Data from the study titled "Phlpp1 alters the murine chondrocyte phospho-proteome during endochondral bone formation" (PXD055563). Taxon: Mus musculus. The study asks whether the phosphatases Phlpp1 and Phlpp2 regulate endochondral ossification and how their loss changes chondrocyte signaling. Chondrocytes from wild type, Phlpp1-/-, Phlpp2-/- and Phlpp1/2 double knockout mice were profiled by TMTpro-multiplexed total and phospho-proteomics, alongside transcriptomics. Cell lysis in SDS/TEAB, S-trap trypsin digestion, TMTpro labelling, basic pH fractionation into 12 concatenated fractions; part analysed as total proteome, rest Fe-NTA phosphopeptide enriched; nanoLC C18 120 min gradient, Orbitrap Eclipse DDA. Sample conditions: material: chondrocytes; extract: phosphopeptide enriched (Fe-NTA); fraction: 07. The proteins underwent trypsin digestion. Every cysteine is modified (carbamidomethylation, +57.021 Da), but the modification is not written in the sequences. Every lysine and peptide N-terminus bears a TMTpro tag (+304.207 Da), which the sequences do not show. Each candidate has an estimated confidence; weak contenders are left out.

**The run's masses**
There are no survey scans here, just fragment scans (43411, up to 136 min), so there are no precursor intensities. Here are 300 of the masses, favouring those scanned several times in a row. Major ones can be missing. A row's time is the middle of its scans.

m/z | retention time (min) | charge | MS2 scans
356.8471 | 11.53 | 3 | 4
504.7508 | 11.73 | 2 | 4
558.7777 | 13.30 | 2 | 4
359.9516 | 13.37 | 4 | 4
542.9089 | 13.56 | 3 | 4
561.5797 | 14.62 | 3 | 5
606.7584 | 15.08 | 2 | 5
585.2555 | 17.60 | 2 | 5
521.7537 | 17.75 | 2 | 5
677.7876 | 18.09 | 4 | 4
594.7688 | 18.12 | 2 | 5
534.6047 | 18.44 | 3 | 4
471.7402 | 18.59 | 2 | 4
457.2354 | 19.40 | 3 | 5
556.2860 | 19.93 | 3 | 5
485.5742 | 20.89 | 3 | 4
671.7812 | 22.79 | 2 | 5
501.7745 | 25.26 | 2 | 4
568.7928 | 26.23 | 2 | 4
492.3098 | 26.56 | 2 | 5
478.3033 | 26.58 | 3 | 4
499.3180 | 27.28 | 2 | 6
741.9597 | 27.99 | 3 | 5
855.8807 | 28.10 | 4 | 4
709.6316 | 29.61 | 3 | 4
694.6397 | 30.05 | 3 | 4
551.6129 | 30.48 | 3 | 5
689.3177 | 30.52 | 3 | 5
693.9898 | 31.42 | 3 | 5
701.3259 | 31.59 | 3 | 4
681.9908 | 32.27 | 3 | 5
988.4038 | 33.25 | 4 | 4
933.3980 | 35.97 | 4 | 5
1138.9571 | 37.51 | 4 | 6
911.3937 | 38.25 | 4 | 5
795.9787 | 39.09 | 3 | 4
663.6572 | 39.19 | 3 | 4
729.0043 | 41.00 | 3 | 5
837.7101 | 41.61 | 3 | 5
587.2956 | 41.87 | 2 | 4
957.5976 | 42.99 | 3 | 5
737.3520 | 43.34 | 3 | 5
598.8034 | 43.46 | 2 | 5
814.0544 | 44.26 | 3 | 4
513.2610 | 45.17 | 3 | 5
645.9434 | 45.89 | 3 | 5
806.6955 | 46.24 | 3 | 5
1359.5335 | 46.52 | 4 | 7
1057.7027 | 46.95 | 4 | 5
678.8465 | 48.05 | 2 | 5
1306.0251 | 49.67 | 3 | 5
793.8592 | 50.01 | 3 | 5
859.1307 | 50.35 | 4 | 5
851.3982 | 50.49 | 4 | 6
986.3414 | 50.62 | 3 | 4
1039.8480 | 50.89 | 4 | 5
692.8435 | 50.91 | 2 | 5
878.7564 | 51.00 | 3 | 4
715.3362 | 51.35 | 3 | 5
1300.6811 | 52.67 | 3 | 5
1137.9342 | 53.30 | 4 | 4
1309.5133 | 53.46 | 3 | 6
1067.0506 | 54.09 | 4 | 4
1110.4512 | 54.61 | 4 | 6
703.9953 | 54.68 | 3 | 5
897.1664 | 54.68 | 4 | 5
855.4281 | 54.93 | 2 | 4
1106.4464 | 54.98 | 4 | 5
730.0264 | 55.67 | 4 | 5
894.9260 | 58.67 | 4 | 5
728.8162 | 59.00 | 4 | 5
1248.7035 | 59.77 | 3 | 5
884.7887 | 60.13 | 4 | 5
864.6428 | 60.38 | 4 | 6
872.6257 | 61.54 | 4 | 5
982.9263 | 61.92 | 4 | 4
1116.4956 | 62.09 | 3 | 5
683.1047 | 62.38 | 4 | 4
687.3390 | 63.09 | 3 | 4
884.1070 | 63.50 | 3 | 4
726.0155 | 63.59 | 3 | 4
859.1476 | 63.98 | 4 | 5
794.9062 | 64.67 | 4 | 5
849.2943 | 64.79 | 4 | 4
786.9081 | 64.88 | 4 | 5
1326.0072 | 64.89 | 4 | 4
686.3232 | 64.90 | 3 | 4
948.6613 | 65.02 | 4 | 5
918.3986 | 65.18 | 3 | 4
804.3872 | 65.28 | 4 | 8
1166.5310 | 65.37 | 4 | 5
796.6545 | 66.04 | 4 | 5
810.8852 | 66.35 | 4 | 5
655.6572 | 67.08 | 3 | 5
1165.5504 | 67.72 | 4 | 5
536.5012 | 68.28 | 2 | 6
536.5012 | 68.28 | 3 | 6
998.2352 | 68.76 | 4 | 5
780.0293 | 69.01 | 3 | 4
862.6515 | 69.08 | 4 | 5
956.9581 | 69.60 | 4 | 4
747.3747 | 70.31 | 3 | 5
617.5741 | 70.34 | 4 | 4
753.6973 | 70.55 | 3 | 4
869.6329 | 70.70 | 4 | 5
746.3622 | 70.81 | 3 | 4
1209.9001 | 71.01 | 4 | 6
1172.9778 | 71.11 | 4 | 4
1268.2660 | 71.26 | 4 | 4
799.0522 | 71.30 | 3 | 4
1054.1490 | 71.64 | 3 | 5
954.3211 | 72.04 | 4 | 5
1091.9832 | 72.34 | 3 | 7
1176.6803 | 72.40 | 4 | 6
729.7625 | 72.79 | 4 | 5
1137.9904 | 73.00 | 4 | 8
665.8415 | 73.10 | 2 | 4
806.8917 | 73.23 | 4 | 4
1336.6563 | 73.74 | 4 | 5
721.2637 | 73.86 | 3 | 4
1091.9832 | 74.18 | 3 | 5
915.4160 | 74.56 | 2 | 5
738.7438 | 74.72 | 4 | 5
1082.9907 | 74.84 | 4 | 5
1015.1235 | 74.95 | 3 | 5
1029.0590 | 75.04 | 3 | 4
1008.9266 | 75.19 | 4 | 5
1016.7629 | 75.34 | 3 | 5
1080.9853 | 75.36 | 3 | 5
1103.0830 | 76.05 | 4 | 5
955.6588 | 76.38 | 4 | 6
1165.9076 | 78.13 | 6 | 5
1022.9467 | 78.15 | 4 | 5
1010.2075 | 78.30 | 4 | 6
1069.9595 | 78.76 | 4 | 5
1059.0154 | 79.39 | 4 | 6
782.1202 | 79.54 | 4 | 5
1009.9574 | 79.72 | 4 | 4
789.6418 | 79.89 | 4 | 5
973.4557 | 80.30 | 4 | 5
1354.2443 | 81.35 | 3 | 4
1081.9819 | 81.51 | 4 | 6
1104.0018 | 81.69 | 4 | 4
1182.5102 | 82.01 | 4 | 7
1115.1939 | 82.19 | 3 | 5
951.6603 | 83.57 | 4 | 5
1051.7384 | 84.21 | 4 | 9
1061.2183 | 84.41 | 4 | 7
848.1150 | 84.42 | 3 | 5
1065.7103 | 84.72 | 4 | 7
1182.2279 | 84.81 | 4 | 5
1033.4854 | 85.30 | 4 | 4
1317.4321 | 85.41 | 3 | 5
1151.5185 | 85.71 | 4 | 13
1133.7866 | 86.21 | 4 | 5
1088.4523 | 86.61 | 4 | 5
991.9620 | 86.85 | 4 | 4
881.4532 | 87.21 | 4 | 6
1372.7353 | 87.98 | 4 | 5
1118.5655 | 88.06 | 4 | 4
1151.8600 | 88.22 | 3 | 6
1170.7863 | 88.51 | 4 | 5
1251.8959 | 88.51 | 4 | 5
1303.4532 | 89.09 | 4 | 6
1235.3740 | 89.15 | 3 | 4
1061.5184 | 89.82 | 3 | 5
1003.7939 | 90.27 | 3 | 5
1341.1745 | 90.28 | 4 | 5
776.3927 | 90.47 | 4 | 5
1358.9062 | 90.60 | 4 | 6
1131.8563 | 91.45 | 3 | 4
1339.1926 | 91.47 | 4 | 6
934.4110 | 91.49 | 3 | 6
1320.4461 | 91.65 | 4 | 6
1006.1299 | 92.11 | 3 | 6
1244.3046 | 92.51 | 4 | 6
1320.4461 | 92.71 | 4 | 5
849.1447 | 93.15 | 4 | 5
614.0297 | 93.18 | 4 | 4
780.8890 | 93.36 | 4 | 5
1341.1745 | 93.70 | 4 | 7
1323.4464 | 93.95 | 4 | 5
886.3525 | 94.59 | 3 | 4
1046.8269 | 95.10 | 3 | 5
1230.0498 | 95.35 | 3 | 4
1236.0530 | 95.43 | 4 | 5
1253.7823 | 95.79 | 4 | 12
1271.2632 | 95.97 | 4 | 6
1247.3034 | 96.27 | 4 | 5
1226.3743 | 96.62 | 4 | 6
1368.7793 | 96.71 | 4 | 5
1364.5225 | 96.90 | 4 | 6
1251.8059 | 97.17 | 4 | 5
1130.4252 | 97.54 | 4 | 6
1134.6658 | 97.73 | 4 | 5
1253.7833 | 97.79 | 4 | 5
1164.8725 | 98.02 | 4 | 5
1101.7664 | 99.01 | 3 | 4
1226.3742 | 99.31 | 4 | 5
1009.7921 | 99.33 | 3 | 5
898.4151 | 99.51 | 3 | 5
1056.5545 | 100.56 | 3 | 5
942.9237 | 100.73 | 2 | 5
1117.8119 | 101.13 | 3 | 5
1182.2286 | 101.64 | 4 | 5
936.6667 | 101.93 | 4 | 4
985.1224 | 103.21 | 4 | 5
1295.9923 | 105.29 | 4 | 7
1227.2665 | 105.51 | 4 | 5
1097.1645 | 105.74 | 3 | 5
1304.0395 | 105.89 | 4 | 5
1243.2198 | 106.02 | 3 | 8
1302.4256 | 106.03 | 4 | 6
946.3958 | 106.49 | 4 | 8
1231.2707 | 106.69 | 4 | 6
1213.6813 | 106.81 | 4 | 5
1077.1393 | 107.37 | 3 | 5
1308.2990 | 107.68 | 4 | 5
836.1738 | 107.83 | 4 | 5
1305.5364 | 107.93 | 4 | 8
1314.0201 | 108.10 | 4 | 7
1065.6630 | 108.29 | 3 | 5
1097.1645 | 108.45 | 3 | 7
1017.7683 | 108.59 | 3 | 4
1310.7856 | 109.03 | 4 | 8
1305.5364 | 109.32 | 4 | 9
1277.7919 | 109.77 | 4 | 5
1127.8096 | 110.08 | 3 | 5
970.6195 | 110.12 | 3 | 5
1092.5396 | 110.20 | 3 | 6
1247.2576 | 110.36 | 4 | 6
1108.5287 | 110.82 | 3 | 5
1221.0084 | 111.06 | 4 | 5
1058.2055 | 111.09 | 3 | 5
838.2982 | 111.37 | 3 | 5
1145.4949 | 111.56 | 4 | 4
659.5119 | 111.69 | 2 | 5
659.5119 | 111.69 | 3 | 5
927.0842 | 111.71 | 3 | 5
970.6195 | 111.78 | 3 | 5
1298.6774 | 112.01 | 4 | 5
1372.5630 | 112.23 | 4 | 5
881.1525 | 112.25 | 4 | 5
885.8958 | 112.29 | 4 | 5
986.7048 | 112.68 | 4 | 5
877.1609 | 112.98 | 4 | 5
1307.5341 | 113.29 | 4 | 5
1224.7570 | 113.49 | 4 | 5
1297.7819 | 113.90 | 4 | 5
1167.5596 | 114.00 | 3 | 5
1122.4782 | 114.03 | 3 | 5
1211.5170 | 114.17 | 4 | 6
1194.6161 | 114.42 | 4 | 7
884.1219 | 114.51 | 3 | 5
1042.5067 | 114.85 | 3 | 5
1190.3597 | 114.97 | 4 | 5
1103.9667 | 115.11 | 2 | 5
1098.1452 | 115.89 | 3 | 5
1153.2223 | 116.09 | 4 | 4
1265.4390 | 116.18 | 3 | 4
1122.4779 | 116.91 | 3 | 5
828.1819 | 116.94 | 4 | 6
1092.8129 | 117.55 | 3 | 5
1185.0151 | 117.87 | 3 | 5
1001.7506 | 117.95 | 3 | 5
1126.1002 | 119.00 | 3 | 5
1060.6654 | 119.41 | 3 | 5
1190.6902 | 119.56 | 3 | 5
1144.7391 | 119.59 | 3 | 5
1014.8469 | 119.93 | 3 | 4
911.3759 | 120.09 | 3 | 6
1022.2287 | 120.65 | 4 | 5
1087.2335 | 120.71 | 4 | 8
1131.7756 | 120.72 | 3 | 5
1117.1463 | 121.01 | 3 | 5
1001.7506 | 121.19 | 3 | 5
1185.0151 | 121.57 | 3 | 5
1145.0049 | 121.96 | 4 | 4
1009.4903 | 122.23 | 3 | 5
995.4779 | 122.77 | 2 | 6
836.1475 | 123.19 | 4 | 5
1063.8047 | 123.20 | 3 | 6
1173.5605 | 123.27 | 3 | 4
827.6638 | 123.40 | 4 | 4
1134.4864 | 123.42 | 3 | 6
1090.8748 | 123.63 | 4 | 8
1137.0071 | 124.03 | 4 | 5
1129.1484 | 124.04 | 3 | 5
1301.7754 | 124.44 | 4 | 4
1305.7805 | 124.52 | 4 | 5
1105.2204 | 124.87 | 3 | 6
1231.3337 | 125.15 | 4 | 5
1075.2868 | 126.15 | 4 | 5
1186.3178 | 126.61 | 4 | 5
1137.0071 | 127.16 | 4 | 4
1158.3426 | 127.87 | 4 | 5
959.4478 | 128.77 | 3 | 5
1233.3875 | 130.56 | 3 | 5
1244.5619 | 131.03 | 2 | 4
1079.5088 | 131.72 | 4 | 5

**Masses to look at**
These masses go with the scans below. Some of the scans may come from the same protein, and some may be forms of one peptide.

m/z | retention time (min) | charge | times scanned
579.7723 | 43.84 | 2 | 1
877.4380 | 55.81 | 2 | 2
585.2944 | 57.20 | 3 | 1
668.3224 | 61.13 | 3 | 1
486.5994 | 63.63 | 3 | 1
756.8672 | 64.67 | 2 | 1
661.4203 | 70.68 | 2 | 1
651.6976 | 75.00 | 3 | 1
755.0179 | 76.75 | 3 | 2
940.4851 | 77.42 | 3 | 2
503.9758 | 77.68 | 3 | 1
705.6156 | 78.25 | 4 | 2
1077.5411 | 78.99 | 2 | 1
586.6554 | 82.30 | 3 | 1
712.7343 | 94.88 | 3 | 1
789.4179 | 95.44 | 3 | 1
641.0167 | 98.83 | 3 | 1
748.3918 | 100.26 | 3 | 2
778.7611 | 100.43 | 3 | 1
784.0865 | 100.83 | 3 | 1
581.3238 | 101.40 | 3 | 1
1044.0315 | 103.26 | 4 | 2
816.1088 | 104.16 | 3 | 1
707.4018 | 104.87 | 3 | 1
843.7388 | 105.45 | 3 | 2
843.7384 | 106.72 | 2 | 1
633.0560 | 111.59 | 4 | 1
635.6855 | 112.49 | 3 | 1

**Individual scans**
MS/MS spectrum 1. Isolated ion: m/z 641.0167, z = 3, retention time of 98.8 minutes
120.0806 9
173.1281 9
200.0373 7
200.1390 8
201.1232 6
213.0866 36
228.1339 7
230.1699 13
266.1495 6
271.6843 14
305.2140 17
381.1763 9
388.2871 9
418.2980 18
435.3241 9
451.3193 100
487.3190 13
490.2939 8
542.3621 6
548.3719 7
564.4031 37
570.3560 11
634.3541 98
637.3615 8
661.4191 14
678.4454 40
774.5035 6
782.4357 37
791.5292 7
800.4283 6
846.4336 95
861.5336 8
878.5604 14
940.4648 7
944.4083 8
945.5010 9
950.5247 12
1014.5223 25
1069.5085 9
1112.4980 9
Rank 1: IS[Phospho]M[Oxidation]PDVSLNLK (confident, 99%)
Explained peaks:
ion	m/z
y1	451.3193
y2	564.4031
y3	678.4454
y4	791.5292
y5	878.5604
b1	418.2980
b5	944.4083
y3-NH3	661.4191
y4-NH3	774.5035
y5-NH3	861.5336
b2-H3PO4	487.3190
b3-H3PO4	634.3541
b5-H3PO4	846.4336
b6-H3PO4	945.5010
b7-H2O	1112.4980
SL-CO internal	173.1281
LN-CO internal	200.1390
SL internal	201.1232
PD internal	213.0866
LN internal	228.1339
whole tag	305.2140

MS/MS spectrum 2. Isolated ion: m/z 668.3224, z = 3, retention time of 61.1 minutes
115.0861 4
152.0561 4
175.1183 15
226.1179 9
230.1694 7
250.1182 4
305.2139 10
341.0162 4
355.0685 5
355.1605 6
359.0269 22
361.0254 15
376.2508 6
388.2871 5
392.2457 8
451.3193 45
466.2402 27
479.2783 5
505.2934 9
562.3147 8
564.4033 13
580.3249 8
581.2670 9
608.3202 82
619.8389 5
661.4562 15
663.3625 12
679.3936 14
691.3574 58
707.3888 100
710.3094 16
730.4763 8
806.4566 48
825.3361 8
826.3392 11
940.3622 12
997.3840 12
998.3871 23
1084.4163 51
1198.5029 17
Rank 1: SSEVVLSGDDEDYQR (confident, 99%)
Explained peaks:
ion	m/z
y1	175.1183
y3	466.2402
y4	581.2670
y5	710.3094
y6	825.3361
y7	940.3622
y8	997.3840
y9	1084.4163
b1	392.2457
b2	479.2783
b3	608.3202
b4	707.3888
b5	806.4566
a3	580.3249
a4	679.3936
whole tag	305.2139

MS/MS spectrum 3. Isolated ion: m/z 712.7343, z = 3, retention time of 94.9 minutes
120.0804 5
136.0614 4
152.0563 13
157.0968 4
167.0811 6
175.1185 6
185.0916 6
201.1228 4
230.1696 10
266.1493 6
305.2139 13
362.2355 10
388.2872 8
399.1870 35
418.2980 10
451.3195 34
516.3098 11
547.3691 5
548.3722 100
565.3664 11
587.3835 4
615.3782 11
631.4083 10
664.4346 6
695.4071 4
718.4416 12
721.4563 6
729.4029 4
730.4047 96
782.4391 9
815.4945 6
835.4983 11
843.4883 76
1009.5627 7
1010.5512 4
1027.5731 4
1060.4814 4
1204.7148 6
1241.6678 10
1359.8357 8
Rank 1: GPGVDLPSVDLSM[Oxidation]PK (confident, 99%)
Explained peaks:
ion	m/z
y1	451.3195
y2	548.3722
y3	695.4071
y4	782.4391
y6	1010.5512
b1	362.2355
b3	516.3098
b4	615.3782
b5	730.4047
b6	843.4883
b8	1027.5731
b10	1241.6678
y3-CH4SO	631.4083
y4-CH4SO	718.4416
b8-H2O	1009.5627
a4	587.3835
a6	815.4945
GV internal	157.0968
PS-H2O internal	167.0811
PS internal	185.0916
LS internal	201.1228
PSVD internal	399.1870
whole tag	305.2139

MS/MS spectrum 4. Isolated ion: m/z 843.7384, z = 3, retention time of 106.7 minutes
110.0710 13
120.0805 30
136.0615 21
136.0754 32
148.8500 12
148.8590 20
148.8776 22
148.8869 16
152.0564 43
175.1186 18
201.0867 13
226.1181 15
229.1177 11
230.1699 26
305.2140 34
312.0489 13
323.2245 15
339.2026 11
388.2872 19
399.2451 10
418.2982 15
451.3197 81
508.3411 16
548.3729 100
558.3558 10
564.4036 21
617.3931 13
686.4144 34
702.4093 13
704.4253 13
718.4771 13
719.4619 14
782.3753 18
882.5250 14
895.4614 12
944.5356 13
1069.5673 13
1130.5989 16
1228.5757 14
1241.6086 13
Rank 1: AS[Phospho]LGSLEGEVEAEASS[Phospho]PK (likely, 80%)
Explained peaks:
ion	m/z
y1	451.3197
y2	548.3729
b9	1228.5757
y3-H3PO4	617.3931
y4-H3PO4	704.4253
b3-H3PO4	558.3558
b5-H3PO4	702.4093
b5-H2O	782.3753
b6-H2O	895.4614
b7-H3PO4	944.5356
b9-H3PO4	1130.5989
whole tag	305.2140

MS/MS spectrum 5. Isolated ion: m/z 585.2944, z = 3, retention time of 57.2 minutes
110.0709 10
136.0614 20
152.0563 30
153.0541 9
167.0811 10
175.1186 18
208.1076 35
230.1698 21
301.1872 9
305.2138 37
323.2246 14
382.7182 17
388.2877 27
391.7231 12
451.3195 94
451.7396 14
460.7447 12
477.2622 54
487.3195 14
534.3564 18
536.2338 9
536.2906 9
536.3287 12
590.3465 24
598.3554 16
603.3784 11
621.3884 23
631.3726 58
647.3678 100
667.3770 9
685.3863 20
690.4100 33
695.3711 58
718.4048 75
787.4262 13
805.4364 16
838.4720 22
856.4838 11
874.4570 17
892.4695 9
Rank 1: GDLGASSPS[Phospho]M[Oxidation]K (possible, 60%); else GDLGASS[Phospho]PSM[Oxidation]K (unlikely, 35%)
Explained peaks (best match):
ion	m/z
y1	451.3195
y2	598.3554
b2	477.2622
b3	590.3465
b4	647.3678
b5	718.4048
b6	805.4364
b7	892.4695
y2-CH4SO	534.3564
y3-H3PO4	667.3770
y4-H3PO4 2+	382.7182
b6-H2O	787.4262
b7-H2O	874.4570
a5	690.4100
whole tag	305.2138

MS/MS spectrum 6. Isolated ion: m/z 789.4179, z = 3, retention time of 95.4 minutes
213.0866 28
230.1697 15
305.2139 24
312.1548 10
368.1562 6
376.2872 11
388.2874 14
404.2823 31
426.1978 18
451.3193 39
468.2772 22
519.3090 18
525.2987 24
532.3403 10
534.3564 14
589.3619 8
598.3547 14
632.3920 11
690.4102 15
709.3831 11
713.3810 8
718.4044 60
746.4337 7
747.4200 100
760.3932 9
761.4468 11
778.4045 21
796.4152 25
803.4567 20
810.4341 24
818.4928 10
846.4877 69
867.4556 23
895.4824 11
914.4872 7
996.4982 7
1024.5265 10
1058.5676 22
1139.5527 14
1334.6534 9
Rank 1: VDIDVPDVNVEGPDM[Oxidation]K (confident, 99%)
Explained peaks:
ion	m/z
y1	451.3193
y2	598.3547
y3	713.3810
y4	810.4341
y5	867.4556
y6	996.4982
b1	404.2823
b2	519.3090
b3	632.3920
b4	747.4200
b5	846.4877
b7	1058.5676
y2-CH4SO	534.3564
y4-CH4SO	746.4337
y5-CH4SO	803.4567
a1	376.2872
a5	818.4928
PD internal	213.0866
DVP internal	312.1548
PDVN internal	426.1978
whole tag	305.2139

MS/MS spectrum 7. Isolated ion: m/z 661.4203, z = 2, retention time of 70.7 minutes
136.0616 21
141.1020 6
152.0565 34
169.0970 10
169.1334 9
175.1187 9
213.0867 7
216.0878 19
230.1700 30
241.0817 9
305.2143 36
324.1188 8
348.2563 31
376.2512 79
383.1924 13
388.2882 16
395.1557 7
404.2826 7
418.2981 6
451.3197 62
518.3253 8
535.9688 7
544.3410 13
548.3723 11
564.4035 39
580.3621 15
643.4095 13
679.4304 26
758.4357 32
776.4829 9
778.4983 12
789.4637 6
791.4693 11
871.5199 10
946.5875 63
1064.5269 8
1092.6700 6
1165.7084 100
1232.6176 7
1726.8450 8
Rank 1: APAVDIK (confident, 99%)
Explained peaks:
ion	m/z
y1	451.3197
y2	564.4035
y3	679.4304
y4	778.4983
y6	946.5875
b1	376.2512
b3	544.3410
b4	643.4095
b5	758.4357
b6	871.5199
a1	348.2563
PA-CO internal	141.1020
PA internal	169.0970
PAVD internal	383.1924
whole tag	305.2143

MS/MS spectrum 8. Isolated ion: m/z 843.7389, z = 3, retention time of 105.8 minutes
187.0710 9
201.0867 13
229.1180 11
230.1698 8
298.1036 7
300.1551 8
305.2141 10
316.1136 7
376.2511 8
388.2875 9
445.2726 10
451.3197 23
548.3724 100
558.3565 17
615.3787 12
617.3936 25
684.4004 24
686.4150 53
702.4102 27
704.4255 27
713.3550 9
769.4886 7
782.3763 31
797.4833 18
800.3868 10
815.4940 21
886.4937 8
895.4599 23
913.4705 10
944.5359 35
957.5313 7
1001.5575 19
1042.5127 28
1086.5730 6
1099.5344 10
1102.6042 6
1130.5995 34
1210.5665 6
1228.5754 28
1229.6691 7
Rank 1: AS[Phospho]LGSLEGEVEAEASS[Phospho]PK (probable, 95%)
Explained peaks:
ion	m/z
y1	451.3197
y2	548.3724
b1	376.2511
b4	713.3550
b5	800.3868
b6	913.4705
b7	1042.5127
b8	1099.5344
b9	1228.5754
y3-H3PO4	617.3936
y4-H3PO4	704.4255
b2-H3PO4	445.2726
b3-H3PO4	558.3565
b4-H3PO4	615.3787
b5-H3PO4	702.4102
b5-H2O	782.3763
b6-H3PO4	815.4940
b6-H2O	895.4599
b7-H3PO4	944.5359
b8-H3PO4	1001.5575
b9-H3PO4	1130.5995
b9-H2O	1210.5665
b10-H3PO4	1229.6691
EG internal	187.0710
EA internal	201.0867
EV internal	229.1180
EGE-H2O internal	298.1036
LEG internal	300.1551
EGE internal	316.1136
whole tag	305.2141

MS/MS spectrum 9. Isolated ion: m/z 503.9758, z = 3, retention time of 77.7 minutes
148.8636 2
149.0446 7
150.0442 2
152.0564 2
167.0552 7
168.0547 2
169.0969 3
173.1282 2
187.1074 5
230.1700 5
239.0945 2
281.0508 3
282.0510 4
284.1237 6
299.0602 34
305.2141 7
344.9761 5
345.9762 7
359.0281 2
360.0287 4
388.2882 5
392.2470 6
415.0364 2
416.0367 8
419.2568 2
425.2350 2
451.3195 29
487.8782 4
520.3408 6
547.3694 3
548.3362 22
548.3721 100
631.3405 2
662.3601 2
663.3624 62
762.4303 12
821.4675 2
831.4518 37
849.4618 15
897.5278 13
Rank 1: SGVDVSLPK (confident, 99%)
Explained peaks:
ion	m/z
y1	451.3195
y2	548.3721
b1	392.2470
b3	548.3362
b4	663.3624
b5	762.4303
b6	849.4618
b6-H2O	831.4518
a3	520.3408
a6	821.4675
VS-H2O internal	169.0969
VS internal	187.1074
whole tag	305.2141

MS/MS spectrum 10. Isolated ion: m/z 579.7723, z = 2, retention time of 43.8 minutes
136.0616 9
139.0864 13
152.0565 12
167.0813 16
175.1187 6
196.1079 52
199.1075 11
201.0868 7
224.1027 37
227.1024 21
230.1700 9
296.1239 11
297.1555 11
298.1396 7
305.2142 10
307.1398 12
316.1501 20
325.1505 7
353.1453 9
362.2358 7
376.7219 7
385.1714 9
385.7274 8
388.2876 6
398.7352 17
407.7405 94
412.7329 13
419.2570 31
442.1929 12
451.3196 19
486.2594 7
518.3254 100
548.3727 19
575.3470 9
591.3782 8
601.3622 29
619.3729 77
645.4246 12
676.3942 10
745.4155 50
Rank 1: GGVTGS[Phospho]PEA (confident, 99%)
Explained peaks:
ion	m/z
y3	316.1501
b1	362.2358
b2	419.2570
b3	518.3254
b4	619.3729
b5	676.3942
y2-H2O	201.0868
y3-H2O	298.1396
y4-H3PO4	385.1714
y5-H3PO4	442.1929
b4-H2O	601.3622
b6-H3PO4	745.4155
a4	591.3782
PE-CO internal	199.1075
PE internal	227.1024
whole tag	305.2142

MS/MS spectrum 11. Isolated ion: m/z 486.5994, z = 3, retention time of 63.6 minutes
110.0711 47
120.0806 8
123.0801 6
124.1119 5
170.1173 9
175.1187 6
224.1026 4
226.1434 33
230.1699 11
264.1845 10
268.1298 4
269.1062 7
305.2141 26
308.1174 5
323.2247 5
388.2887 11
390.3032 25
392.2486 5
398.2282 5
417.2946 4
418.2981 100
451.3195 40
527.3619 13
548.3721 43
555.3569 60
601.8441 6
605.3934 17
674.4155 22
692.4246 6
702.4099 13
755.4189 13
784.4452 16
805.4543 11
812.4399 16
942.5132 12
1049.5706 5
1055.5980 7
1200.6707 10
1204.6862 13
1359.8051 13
Rank 1: IHMS[Phospho]GPK (confident, 99%)
Explained peaks:
ion	m/z
y1	451.3195
y2	548.3721
y3	605.3934
b1	418.2981
b2	555.3569
y4-H3PO4	674.4155
y5-H3PO4	805.4543
y6-H3PO4	942.5132
b4-H3PO4	755.4189
b5-H3PO4	812.4399
a1	390.3032
a2	527.3619
HM internal	269.1062
Imm-H	110.0711
whole tag	305.2141

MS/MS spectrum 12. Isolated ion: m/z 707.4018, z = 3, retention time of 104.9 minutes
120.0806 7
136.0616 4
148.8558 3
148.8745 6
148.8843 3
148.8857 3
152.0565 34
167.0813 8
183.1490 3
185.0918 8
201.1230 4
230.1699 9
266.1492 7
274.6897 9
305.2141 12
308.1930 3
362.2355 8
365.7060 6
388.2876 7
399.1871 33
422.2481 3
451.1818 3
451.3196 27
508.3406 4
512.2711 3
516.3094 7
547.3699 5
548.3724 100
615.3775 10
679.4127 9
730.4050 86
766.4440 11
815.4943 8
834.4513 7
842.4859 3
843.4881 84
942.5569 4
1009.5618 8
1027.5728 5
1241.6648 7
Relative to scan 3, this peptide measures about 16.00 Da lighter. The peaks in common include scan 3's b3, b4, b5, b6, b8, b10, y1 and y2. Shifted by that mass: that scan's y3 to 679.4127, y4 to 766.4440.
Rank 1: GPGVDLPSVDLSMPK (confident, 99%)
Explained peaks:
ion	m/z
y1	451.3196
y2	548.3724
y2 2+	274.6897
y3	679.4127
y4	766.4440
b1	362.2355
b3	516.3094
b4	615.3775
b5	730.4050
b6	843.4881
b8	1027.5728
b10	1241.6648
b8-H2O	1009.5618
a6	815.4943
PS-H2O internal	167.0813
PS internal	185.0918
LS internal	201.1230
PSVD internal	399.1871
PSVDL internal	512.2711
whole tag	305.2141

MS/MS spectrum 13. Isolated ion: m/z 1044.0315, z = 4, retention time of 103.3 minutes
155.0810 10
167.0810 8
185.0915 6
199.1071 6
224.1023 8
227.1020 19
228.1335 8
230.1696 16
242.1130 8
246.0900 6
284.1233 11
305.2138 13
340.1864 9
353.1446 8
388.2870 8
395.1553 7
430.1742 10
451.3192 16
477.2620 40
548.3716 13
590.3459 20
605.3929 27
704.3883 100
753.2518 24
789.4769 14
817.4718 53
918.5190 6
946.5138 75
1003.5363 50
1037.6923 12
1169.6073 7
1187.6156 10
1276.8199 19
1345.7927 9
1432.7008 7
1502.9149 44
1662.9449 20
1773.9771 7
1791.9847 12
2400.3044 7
Rank 1: GDINIEGPSMNIEGPELNVECPEGS[Phospho]LKGPK (confident, 99%)
Explained peaks:
ion	m/z
y1	451.3192
y2	548.3716
y3	605.3929
y4	1037.6923
b2	477.2620
b3	590.3459
b4	704.3883
b5	817.4718
b6	946.5138
b7	1003.5363
b9	1187.6156
b11	1432.7008
y7-H3PO4	1276.8199
y9-H3PO4	1502.9149
y10-H3PO4	1662.9449
y11-H3PO4	1791.9847
b9-H2O	1169.6073
a5	789.4769
a6	918.5190
GP internal	155.0810
PS-H2O internal	167.0810
PS internal	185.0915
PE-CO internal	199.1071
GPS-H2O internal	224.1023
PE internal	227.1020
IN internal	228.1335
GPS internal	242.1130
MN internal	246.0900
EGP internal	284.1233
PEL internal	340.1864
PSMN internal	430.1742
whole tag	305.2138

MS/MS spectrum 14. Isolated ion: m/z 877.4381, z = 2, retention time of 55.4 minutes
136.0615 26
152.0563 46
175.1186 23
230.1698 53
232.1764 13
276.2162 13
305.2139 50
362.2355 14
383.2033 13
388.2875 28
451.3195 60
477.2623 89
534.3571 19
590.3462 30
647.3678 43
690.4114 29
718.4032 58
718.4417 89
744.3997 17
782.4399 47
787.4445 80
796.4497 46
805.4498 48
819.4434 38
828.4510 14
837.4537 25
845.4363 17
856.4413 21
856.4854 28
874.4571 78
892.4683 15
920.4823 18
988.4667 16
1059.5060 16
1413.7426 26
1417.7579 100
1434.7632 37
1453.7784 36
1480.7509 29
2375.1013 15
Rank 1: GDLGASS[Phospho]PSM[Oxidation]K (probable, 90%)
Explained peaks:
ion	m/z
y1	451.3195
y4	782.4399
b1	362.2355
b2	477.2623
b3	590.3462
b4	647.3678
b5	718.4032
y2-CH4SO	534.3571
y4-CH4SO	718.4417
b7-H3PO4	874.4571
a5	690.4114
p-H3PO4 2+	828.4510
p-CH4SO 2+	845.4363
whole tag	305.2139

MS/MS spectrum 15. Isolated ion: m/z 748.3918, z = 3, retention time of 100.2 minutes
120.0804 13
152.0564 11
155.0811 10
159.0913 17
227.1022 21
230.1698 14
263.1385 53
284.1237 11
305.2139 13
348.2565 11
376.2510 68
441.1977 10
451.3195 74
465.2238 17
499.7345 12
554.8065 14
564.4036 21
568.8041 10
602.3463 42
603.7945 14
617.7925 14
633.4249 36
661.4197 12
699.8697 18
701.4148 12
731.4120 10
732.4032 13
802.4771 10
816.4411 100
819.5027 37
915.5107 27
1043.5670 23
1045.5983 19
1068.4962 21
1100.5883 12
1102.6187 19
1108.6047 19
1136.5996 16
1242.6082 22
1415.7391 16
Rank 1: APEVDVQGPEWS[Phospho]LK (confident, 99%)
Explained peaks:
ion	m/z
y1	451.3195
y2	564.4036
b1	376.2510
b3	602.3463
b4	701.4148
b5	816.4411
b6	915.5107
b7	1043.5670
b8	1100.5883
y3-H3PO4	633.4249
y4-H3PO4	819.5027
y6-H3PO4	1045.5983
y7-H3PO4	1102.6187
a1	348.2565
GP internal	155.0811
PE internal	227.1022
GPE internal	284.1237
PEVD internal	441.1977
Imm-W	159.0913
whole tag	305.2139

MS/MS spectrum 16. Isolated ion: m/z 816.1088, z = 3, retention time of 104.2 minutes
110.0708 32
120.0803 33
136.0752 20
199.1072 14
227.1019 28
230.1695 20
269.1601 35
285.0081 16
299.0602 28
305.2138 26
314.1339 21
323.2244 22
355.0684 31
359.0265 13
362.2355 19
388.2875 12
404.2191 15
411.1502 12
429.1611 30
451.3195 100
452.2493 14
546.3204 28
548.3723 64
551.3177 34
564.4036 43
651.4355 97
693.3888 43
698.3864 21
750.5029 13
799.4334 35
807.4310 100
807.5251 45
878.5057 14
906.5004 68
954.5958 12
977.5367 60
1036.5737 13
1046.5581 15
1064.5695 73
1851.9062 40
Rank 1: GPSFNVASPESDFGVSLK (confident, 99%)
Explained peaks:
ion	m/z
y1	451.3195
y2	564.4036
y3	651.4355
y4	750.5029
y5	807.5251
y6	954.5958
b1	362.2355
b3	546.3204
b4	693.3888
b5	807.4310
b6	906.5004
b7	977.5367
b8	1064.5695
b8-H2O	1046.5581
a6	878.5057
a8	1036.5737
PE-CO internal	199.1072
PE internal	227.1019
SPE internal	314.1339
PESD internal	429.1611
Imm-F	120.0803
whole tag	305.2138

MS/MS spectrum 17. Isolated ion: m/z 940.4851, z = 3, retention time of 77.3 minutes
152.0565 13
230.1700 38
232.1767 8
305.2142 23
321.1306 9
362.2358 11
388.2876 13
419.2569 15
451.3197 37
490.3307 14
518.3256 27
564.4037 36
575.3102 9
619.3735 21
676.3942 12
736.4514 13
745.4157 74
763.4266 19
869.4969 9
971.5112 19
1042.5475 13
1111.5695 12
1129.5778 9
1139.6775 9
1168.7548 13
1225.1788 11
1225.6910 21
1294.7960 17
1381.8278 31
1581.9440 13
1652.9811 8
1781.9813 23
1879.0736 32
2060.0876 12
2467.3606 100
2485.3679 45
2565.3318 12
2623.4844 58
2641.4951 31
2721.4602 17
Against scan 10, this peptide measures about 1660.90 Da heavier. The peaks in common include that scan's b1, b2, b3, b4 and b5.
Rank 1: GGVTGS[Phospho]PEASISGS[Phospho]KGDLK (probable, 90%); else GGVTGS[Phospho]PEASIS[Phospho]GSKGDLK (unlikely, 5%)
Explained peaks (best match):
ion	m/z
y1	451.3197
y2	564.4037
y4	736.4514
y5	1168.7548
b1	362.2358
b2	419.2569
b3	518.3256
b4	619.3735
b5	676.3942
y7-H3PO4	1294.7960
y8-H3PO4	1381.8278
y10-H3PO4	1581.9440
y11-H3PO4	1652.9811
y13-H3PO4	1879.0736
b6-H3PO4	745.4157
b8-H3PO4	971.5112
b9-H3PO4	1042.5475
b10-H3PO4	1129.5778
a3	490.3307
whole tag	305.2142

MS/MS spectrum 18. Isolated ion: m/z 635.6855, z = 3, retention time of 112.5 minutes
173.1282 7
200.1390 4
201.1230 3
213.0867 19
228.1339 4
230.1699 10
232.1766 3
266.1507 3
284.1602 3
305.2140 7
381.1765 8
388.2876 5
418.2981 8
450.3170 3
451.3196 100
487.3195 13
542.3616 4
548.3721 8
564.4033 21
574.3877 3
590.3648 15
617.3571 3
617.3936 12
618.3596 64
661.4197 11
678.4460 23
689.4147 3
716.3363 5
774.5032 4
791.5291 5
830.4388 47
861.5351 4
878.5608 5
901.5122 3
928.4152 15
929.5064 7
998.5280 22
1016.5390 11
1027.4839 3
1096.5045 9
Against scan 1, this peptide measures about 15.99 Da lighter. Shared peaks include scan 1's b1, y1, y2, y3, y4 and y5. Moved by the same mass: scan 1's b5 to 928.4152.
Rank 1: IS[Phospho]MPDVSLNLK (confident, 99%)
Explained peaks:
ion	m/z
y1	451.3196
y2	564.4033
y3	678.4460
y4	791.5291
y5	878.5608
b1	418.2981
b3	716.3363
b5	928.4152
b6	1027.4839
y3-NH3	661.4197
y4-NH3	774.5032
y5-NH3	861.5351
b2-H3PO4	487.3195
b3-H3PO4	618.3596
b5-H3PO4	830.4388
b6-H3PO4	929.5064
b7-H3PO4	1016.5390
b7-H2O	1096.5045
SL-CO internal	173.1282
LN-CO internal	200.1390
SL internal	201.1230
PD internal	213.0867
LN internal	228.1339
whole tag	305.2140

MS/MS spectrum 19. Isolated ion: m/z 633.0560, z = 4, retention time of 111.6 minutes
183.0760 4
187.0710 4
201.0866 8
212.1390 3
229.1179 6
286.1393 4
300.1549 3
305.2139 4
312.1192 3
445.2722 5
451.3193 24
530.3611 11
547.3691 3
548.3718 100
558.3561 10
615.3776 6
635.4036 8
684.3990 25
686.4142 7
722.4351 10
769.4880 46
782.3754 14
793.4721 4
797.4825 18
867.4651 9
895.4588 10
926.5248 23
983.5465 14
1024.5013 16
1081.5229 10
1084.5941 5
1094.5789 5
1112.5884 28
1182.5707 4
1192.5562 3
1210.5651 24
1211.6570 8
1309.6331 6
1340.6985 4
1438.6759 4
Rank 1: AS[Phospho]LGS[Phospho]LEGEVEAEASSPK (confident, 99%)
Explained peaks:
ion	m/z
y1	451.3193
y2	548.3718
y3	635.4036
y4	722.4351
y5	793.4721
y2-H2O	530.3611
b2-H3PO4	445.2722
b3-H3PO4	558.3561
b4-H3PO4	615.3776
b5-H3PO4	782.3754
b6-H3PO4	895.4588
b7-H3PO4	1024.5013
b8-H3PO4	1081.5229
b9-H3PO4	1210.5651
b10-H3PO4	1309.6331
b11-H3PO4	1438.6759
EA-H2O internal	183.0760
EG internal	187.0710
EA internal	201.0866
EV internal	229.1179
GEV internal	286.1393
LEG internal	300.1549
whole tag	305.2139

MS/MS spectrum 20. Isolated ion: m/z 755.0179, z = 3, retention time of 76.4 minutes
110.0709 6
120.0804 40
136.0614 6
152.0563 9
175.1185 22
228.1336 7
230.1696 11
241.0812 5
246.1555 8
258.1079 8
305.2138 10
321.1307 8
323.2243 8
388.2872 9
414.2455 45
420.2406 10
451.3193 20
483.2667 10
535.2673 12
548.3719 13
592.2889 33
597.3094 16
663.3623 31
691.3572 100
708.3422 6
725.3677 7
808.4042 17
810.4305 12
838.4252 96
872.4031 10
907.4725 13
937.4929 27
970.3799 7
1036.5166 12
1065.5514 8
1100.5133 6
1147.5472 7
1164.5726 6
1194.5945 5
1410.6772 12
Rank 1: DDGVFVQEVM[Oxidation]QNS[Phospho]PAAR (confident, 99%)
Explained peaks:
ion	m/z
y1	175.1185
y2	246.1555
y4	414.2455
y8	970.3799
b1	420.2406
b2	535.2673
b3	592.2889
b4	691.3572
b5	838.4252
b6	937.4929
b7	1065.5514
b8	1194.5945
y5-H3PO4	483.2667
y6-H3PO4	597.3094
y7-H3PO4	725.3677
y8-H3PO4	872.4031
y10-H3PO4	1100.5133
a4	663.3623
a5	810.4305
VQ internal	228.1336
QE internal	258.1079
Imm-F	120.0804
whole tag	305.2138

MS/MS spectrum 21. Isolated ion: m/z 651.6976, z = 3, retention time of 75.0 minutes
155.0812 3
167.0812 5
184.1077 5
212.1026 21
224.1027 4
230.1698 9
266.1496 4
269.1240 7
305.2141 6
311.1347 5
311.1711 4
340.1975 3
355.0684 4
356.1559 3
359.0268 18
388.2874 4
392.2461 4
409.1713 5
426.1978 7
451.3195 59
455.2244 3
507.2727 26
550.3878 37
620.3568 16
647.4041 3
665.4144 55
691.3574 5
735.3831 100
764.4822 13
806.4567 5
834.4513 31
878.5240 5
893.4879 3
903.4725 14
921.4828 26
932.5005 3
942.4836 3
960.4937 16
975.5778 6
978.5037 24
Rank 1: SDIDVSGPNVDVK (confident, 99%)
Explained peaks:
ion	m/z
y1	451.3195
y2	550.3878
y3	665.4144
y4	764.4822
y5	878.5240
y6	975.5778
b1	392.2461
b2	507.2727
b3	620.3568
b4	735.3831
b5	834.4513
b6	921.4828
b7	978.5037
y3-H2O	647.4041
b6-H2O	903.4725
b7-H2O	960.4937
a5	806.4567
a6	893.4879
GP internal	155.0812
PN-CO internal	184.1077
PN internal	212.1026
GPN internal	269.1240
PNV internal	311.1711
SGPN internal	356.1559
PNVD internal	426.1978
whole tag	305.2141

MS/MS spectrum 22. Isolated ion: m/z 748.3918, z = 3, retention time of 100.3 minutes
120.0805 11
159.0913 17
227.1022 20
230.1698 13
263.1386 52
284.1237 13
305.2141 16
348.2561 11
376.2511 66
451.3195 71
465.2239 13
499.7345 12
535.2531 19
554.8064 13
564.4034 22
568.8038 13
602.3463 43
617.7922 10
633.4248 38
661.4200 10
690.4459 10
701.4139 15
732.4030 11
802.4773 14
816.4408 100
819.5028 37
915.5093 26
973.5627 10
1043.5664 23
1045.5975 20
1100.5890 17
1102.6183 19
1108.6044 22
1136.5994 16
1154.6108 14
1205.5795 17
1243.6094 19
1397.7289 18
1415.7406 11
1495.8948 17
The same precursor as scan 15 and at about the same time. Shared peaks include that scan's b3, b4, b5, b6, b7, b8, y1 and y2.
Rank 1: APEVDVQGPEWS[Phospho]LK (confident, 99%)
Explained peaks:
ion	m/z
y1	451.3195
y2	564.4034
b1	376.2511
b3	602.3463
b4	701.4139
b5	816.4408
b6	915.5093
b7	1043.5664
b8	1100.5890
y3-H3PO4	633.4248
y4-H3PO4	819.5028
y6-H3PO4	1045.5975
y7-H3PO4	1102.6183
a1	348.2561
PE internal	227.1022
GPE internal	284.1237
Imm-W	159.0913
whole tag	305.2141

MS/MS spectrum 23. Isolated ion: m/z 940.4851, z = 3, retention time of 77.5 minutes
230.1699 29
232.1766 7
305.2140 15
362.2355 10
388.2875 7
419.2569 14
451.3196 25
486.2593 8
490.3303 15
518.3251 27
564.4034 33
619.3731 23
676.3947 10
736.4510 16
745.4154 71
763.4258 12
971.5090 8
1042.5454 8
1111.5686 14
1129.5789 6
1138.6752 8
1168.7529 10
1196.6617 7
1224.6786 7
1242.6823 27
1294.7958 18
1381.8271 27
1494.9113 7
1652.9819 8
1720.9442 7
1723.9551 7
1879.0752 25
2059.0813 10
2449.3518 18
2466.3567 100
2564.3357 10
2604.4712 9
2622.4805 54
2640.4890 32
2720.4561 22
The same precursor as scan 17 and at about the same time. Recurring here: that scan's b2, b3, b4, b5, y1, y2, y4 and y5.
Rank 1: GGVTGS[Phospho]PEASISGS[Phospho]KGDLK (probable, 85%); else GGVTGS[Phospho]PEASIS[Phospho]GSKGDLK (unlikely, 15%)
Explained peaks (best match):
ion	m/z
y1	451.3196
y2	564.4034
y4	736.4510
y5	1168.7529
b1	362.2355
b2	419.2569
b3	518.3251
b4	619.3731
b5	676.3947
y7-H3PO4	1294.7958
y8-H3PO4	1381.8271
y9-H3PO4	1494.9113
y11-H3PO4	1652.9819
y13-H3PO4	1879.0752
b6-H3PO4	745.4154
b8-H3PO4	971.5090
b9-H3PO4	1042.5454
b10-H3PO4	1129.5789
a3	490.3303
whole tag	305.2140

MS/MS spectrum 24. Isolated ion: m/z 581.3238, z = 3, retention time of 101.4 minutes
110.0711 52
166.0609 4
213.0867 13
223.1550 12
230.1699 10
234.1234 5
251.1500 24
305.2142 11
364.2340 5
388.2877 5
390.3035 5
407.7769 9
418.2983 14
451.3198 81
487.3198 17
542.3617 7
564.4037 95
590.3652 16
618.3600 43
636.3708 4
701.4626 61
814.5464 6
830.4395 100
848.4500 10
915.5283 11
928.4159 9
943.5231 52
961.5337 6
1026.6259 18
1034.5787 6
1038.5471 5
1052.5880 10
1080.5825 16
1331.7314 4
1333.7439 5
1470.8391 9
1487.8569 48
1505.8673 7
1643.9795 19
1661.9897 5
Rank 1: IS[Phospho]MPDLHLK (confident, 99%)
Explained peaks:
ion	m/z
y1	451.3198
y2	564.4037
y3	701.4626
y4	814.5464
y4 2+	407.7769
y6	1026.6259
b1	418.2983
b5	928.4159
b2-H3PO4	487.3198
b3-H3PO4	618.3600
b5-H3PO4	830.4395
b6-H3PO4	943.5231
b7-H3PO4	1080.5825
a1	390.3035
PD internal	213.0867
LH-CO internal	223.1550
LH internal	251.1500
LHL internal	364.2340
Imm-H	110.0711
whole tag	305.2142

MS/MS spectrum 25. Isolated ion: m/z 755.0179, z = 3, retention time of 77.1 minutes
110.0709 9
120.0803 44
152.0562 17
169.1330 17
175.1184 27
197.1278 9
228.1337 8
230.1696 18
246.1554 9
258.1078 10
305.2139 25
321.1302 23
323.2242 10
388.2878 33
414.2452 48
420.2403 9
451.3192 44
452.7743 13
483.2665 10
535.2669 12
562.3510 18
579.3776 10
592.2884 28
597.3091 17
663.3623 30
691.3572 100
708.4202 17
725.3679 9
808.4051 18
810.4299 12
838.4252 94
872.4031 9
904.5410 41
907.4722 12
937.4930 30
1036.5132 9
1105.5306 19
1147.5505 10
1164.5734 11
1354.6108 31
The same precursor as scan 20. Recurring here: that scan's b2, b3, b4, b5, b6, y1, y2 and y4.
Rank 1: DDGVFVQEVM[Oxidation]QNS[Phospho]PAAR (confident, 99%)
Explained peaks:
ion	m/z
y1	175.1184
y2	246.1554
y4	414.2452
b1	420.2403
b2	535.2669
b3	592.2884
b4	691.3572
b5	838.4252
b6	937.4930
y5-H3PO4	483.2665
y6-H3PO4	597.3091
y7-H3PO4	725.3679
y8-H3PO4	872.4031
a4	663.3623
a5	810.4299
VQ internal	228.1337
QE internal	258.1078
Imm-F	120.0803
whole tag	305.2139

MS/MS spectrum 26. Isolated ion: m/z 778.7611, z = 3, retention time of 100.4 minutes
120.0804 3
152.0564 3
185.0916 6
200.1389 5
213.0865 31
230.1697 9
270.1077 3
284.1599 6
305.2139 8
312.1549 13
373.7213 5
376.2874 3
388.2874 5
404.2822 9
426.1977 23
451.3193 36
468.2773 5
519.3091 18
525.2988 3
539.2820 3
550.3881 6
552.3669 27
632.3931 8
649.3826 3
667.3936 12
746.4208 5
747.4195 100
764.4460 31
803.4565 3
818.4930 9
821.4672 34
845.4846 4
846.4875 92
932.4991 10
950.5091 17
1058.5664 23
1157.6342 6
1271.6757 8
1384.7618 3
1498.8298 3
Rank 1: VDIDVPDVNIEGPDTK (confident, 99%)
Explained peaks:
ion	m/z
y1	451.3193
y2	552.3669
y3	667.3936
y4	764.4460
y5	821.4672
y6	950.5091
b1	404.2822
b2	519.3091
b3	632.3931
b4	747.4195
b5	846.4875
b7	1058.5664
b8	1157.6342
b9	1271.6757
b10	1384.7618
y3-H2O	649.3826
y4-H2O 2+	373.7213
y5-H2O	803.4565
y6-H2O	932.4991
a1	376.2874
a5	818.4930
PD-CO internal	185.0916
PD internal	213.0865
GPD internal	270.1077
DVP internal	312.1549
PDVN internal	426.1977
PDVNI internal	539.2820
whole tag	305.2139

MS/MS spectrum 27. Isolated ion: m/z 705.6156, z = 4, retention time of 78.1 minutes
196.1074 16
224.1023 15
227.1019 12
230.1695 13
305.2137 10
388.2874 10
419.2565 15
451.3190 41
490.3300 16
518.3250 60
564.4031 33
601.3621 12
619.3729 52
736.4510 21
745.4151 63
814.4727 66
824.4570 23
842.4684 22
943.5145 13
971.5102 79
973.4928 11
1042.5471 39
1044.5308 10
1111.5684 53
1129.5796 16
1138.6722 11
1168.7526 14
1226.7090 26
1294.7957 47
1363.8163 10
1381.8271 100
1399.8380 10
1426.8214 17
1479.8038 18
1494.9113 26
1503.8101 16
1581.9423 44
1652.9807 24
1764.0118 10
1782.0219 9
Same neutral mass as scan 17, at another charge. The peaks in common include that scan's b2, b3, b4, y1, y2, y4 and y5.
Rank 1: GGVTGS[Phospho]PEASISGS[Phospho]KGDLK (probable, 90%); else GGVTGS[Phospho]PEASIS[Phospho]GSKGDLK (unlikely, 5%)
Explained peaks (best match):
ion	m/z
y1	451.3190
y2	564.4031
y4	736.4510
y5	1168.7526
y8	1479.8038
b2	419.2565
b3	518.3250
b4	619.3729
y7-H3PO4	1294.7957
y8-H3PO4	1381.8271
y9-H3PO4	1494.9113
y10-H3PO4	1581.9423
y11-H3PO4	1652.9807
y12-H3PO4	1782.0219
b4-H2O	601.3621
b6-H3PO4	745.4151
b7-H3PO4	842.4684
b8-H3PO4	971.5102
b9-H3PO4	1042.5471
b10-H3PO4	1129.5796
a3	490.3300
PE internal	227.1019
whole tag	305.2137

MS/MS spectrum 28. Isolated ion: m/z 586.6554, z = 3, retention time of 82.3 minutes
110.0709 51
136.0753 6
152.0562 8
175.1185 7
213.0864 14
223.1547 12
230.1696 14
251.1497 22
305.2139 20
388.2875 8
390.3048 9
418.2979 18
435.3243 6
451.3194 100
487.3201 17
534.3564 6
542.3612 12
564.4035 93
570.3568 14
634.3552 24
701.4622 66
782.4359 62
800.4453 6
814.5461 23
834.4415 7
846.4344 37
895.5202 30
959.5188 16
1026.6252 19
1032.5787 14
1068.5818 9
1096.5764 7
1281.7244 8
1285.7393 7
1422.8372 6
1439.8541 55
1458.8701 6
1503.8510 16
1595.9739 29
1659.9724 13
Relative to scan 24, the neutral mass is about 15.99 Da heavier. The peaks in common include that scan's b1, y1, y2, y3, y4 and y6.
Rank 1: IS[Phospho]M[Oxidation]PDLHLK (confident, 99%)
Explained peaks:
ion	m/z
y1	451.3194
y2	564.4035
y3	701.4622
y4	814.5461
y6	1026.6252
b1	418.2979
b2-H3PO4	487.3201
b3-H3PO4	634.3552
b5-H3PO4	846.4344
b6-H3PO4	959.5188
b7-H3PO4	1096.5764
a1	390.3048
PD internal	213.0864
LH-CO internal	223.1547
LH internal	251.1497
Imm-H	110.0709
whole tag	305.2139

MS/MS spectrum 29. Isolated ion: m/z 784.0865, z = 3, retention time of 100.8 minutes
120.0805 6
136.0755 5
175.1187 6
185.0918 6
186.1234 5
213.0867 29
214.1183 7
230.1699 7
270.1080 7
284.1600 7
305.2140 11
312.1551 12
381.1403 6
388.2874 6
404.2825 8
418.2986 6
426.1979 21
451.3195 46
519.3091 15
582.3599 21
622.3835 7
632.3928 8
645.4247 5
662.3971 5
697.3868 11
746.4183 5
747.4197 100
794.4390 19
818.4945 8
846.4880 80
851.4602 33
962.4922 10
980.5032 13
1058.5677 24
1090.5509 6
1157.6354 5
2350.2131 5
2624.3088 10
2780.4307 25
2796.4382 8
Compared with scan 6, this peptide measures about 15.99 Da lighter. Recurring here: that scan's b1, b2, b3, b4, b5, b7 and y1. Moved by the same mass: scan 6's y2 to 582.3599, y3 to 697.3868, y4 to 794.4390, y5 to 851.4602, y6 to 980.5032.
Rank 1: VDIDVPDVNVEGPDMK (confident, 99%)
Explained peaks:
ion	m/z
y1	451.3195
y2	582.3599
y3	697.3868
y4	794.4390
y5	851.4602
y6	980.5032
b1	404.2825
b2	519.3091
b3	632.3928
b4	747.4197
b5	846.4880
b7	1058.5677
b8	1157.6354
y6-H2O	962.4922
a5	818.4945
PD-CO internal	185.0918
VN-CO internal	186.1234
PD internal	213.0867
VN internal	214.1183
GPD internal	270.1080
DVP internal	312.1551
PDVN internal	426.1979
whole tag	305.2140

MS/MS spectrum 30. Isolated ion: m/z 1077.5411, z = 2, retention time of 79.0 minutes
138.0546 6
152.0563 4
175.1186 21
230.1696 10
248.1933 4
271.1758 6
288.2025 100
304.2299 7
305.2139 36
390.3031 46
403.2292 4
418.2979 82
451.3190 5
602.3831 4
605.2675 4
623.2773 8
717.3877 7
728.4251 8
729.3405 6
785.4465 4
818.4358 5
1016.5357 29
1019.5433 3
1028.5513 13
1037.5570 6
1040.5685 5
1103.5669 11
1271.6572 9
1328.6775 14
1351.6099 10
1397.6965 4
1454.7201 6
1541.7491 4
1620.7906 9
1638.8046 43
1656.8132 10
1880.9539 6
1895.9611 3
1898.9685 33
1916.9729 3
Rank 1: LPSGS[Phospho]GPASPTTGSAVDIR (confident, 99%)
Explained peaks:
ion	m/z
y1	175.1186
y2	288.2025
y3	403.2292
y7	717.3877
y8	818.4358
y10	1016.5357
y11	1103.5669
y13	1271.6572
y14	1328.6775
b1	418.2979
b3	602.3831
y2-NH3	271.1758
y15-H3PO4	1397.6965
y16-H3PO4	1454.7201
y17-H3PO4	1541.7491
y18-H3PO4	1638.8046
b5-H3PO4	728.4251
b6-H3PO4	785.4465
b9-H3PO4	1040.5685
a1	390.3031
p-H3PO4 2+	1028.5513
whole tag	305.2139

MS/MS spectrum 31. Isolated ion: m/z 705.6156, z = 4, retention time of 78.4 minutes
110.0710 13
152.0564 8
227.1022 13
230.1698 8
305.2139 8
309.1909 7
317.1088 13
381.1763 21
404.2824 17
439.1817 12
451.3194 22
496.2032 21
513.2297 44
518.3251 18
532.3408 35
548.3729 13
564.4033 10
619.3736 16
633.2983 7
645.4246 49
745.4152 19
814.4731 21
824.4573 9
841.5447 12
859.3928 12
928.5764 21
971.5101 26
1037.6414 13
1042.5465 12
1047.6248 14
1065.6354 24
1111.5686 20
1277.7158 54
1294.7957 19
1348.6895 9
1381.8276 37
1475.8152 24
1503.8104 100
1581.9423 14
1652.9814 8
The same precursor as scan 27 and at about the same time. Recurring here: scan 27's b3, b4, y1 and y2.
Rank 1: GGVTGS[Phospho]PEASISGS[Phospho]KGDLK (probable, 85%); else GGVTGS[Phospho]PEASIS[Phospho]GSKGDLK (unlikely, 10%)
Explained peaks (best match):
ion	m/z
y1	451.3194
y2	564.4033
b3	518.3251
b4	619.3736
y7-H3PO4	1294.7957
y8-H3PO4	1381.8276
y10-H3PO4	1581.9423
y11-H3PO4	1652.9814
b6-H3PO4	745.4152
b8-H3PO4	971.5101
b9-H3PO4	1042.5465
whole tag	305.2139

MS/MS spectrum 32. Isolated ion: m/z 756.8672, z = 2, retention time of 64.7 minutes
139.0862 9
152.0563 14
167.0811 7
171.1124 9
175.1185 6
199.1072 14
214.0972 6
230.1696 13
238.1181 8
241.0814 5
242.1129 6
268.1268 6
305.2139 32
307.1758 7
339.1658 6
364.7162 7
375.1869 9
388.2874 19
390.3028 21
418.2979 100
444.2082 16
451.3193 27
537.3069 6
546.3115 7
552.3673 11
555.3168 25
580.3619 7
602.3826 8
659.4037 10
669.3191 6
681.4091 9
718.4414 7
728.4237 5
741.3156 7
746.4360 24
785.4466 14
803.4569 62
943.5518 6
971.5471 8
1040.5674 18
Compared with scan 30, this peptide measures about 641.35 Da lighter. Shared peaks include scan 30's b1 and b3. Shifted by that mass: that scan's y10 to 375.1869 (y4 here).
Rank 1: LPSGSGPAS[Phospho]PTTG (confident, 99%)
Explained peaks:
ion	m/z
y4	375.1869
b1	418.2979
b3	602.3826
b4	659.4037
b5	746.4360
b6	803.4569
b8	971.5471
y5-H3PO4	444.2082
y8-H3PO4	669.3191
b5-H2O	728.4237
b6-H2O	785.4466
b9-H3PO4	1040.5674
a1	390.3028
a5	718.4414
a8	943.5518
PT-CO internal	171.1124
PT internal	199.1072
PSG internal	242.1129
whole tag	305.2139

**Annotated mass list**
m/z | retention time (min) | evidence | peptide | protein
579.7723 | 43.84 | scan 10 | GGVTGS[Phospho]PEA | Ahnak
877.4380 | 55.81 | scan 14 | GDLGASS[Phospho]PSM[Oxidation]K | Ahnak
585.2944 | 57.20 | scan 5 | GDLGASSPS[Phospho]M[Oxidation]K (site uncertain) | Ahnak
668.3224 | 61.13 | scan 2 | SSEVVLSGDDEDYQR | Ahnak
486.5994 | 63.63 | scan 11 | IHMS[Phospho]GPK | Ahnak
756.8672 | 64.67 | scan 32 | LPSGSGPAS[Phospho]PTTG | Ahnak
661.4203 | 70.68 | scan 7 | APAVDIK | Ahnak
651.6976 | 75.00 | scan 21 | SDIDVSGPNVDVK | Ahnak
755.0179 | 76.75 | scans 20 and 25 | DDGVFVQEVM[Oxidation]QNS[Phospho]PAAR | Ahnak
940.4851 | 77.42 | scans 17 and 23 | GGVTGS[Phospho]PEASISGS[Phospho]KGDLK (site uncertain) | Ahnak
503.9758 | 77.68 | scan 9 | SGVDVSLPK | Ahnak
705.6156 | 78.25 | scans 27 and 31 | GGVTGS[Phospho]PEASISGS[Phospho]KGDLK (site uncertain) | Ahnak
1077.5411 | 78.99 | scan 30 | LPSGS[Phospho]GPASPTTGSAVDIR | Ahnak
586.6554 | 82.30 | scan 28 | IS[Phospho]M[Oxidation]PDLHLK | Ahnak
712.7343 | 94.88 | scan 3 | GPGVDLPSVDLSM[Oxidation]PK | Ahnak
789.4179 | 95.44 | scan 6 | VDIDVPDVNVEGPDM[Oxidation]K | Ahnak
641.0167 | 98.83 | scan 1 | IS[Phospho]M[Oxidation]PDVSLNLK | Ahnak
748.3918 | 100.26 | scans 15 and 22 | APEVDVQGPEWS[Phospho]LK | Ahnak
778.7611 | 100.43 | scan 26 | VDIDVPDVNIEGPDTK | Ahnak
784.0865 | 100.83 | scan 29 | VDIDVPDVNVEGPDMK | Ahnak
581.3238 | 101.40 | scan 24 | IS[Phospho]MPDLHLK | Ahnak
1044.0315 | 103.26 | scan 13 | GDINIEGPSMNIEGPELNVECPEGS[Phospho]LKGPK | Ahnak
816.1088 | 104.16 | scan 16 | GPSFNVASPESDFGVSLK | Ahnak
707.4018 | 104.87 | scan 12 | GPGVDLPSVDLSMPK | Ahnak
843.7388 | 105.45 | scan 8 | AS[Phospho]LGSLEGEVEAEASS[Phospho]PK | Ahnak
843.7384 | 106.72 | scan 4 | AS[Phospho]LGSLEGEVEAEASS[Phospho]PK (uncertain) | Ahnak, if the peptide is right
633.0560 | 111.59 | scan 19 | AS[Phospho]LGS[Phospho]LEGEVEAEASSPK | Ahnak
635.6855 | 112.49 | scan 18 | IS[Phospho]MPDVSLNLK | Ahnak

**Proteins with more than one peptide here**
- Scans 1, 2, 3, 5, 6, 7, 8, 9, 10, 11, 12, 13, 14, 15, 16, 17, 18, 19, 20, 21, 22, 23, 24, 25, 26, 27, 28, 29, 30, 31 and 32: 20 peptides of AHNAK nucleoprotein (Ahnak, E9Q616). These scans cover residues 30-46, 110-124, 209-227, 903-915, 1111-1124, 1320-1328, 1539-1554, 1572-1582, 1603-1609, 1714-1722, 3229-3258, 4594-4609, 4808-4814, 5062-5076, 5093-5103, 5318-5335, 5499-5517 and 5521-5538 of its 5656 residues. Scan 4 may belong here too.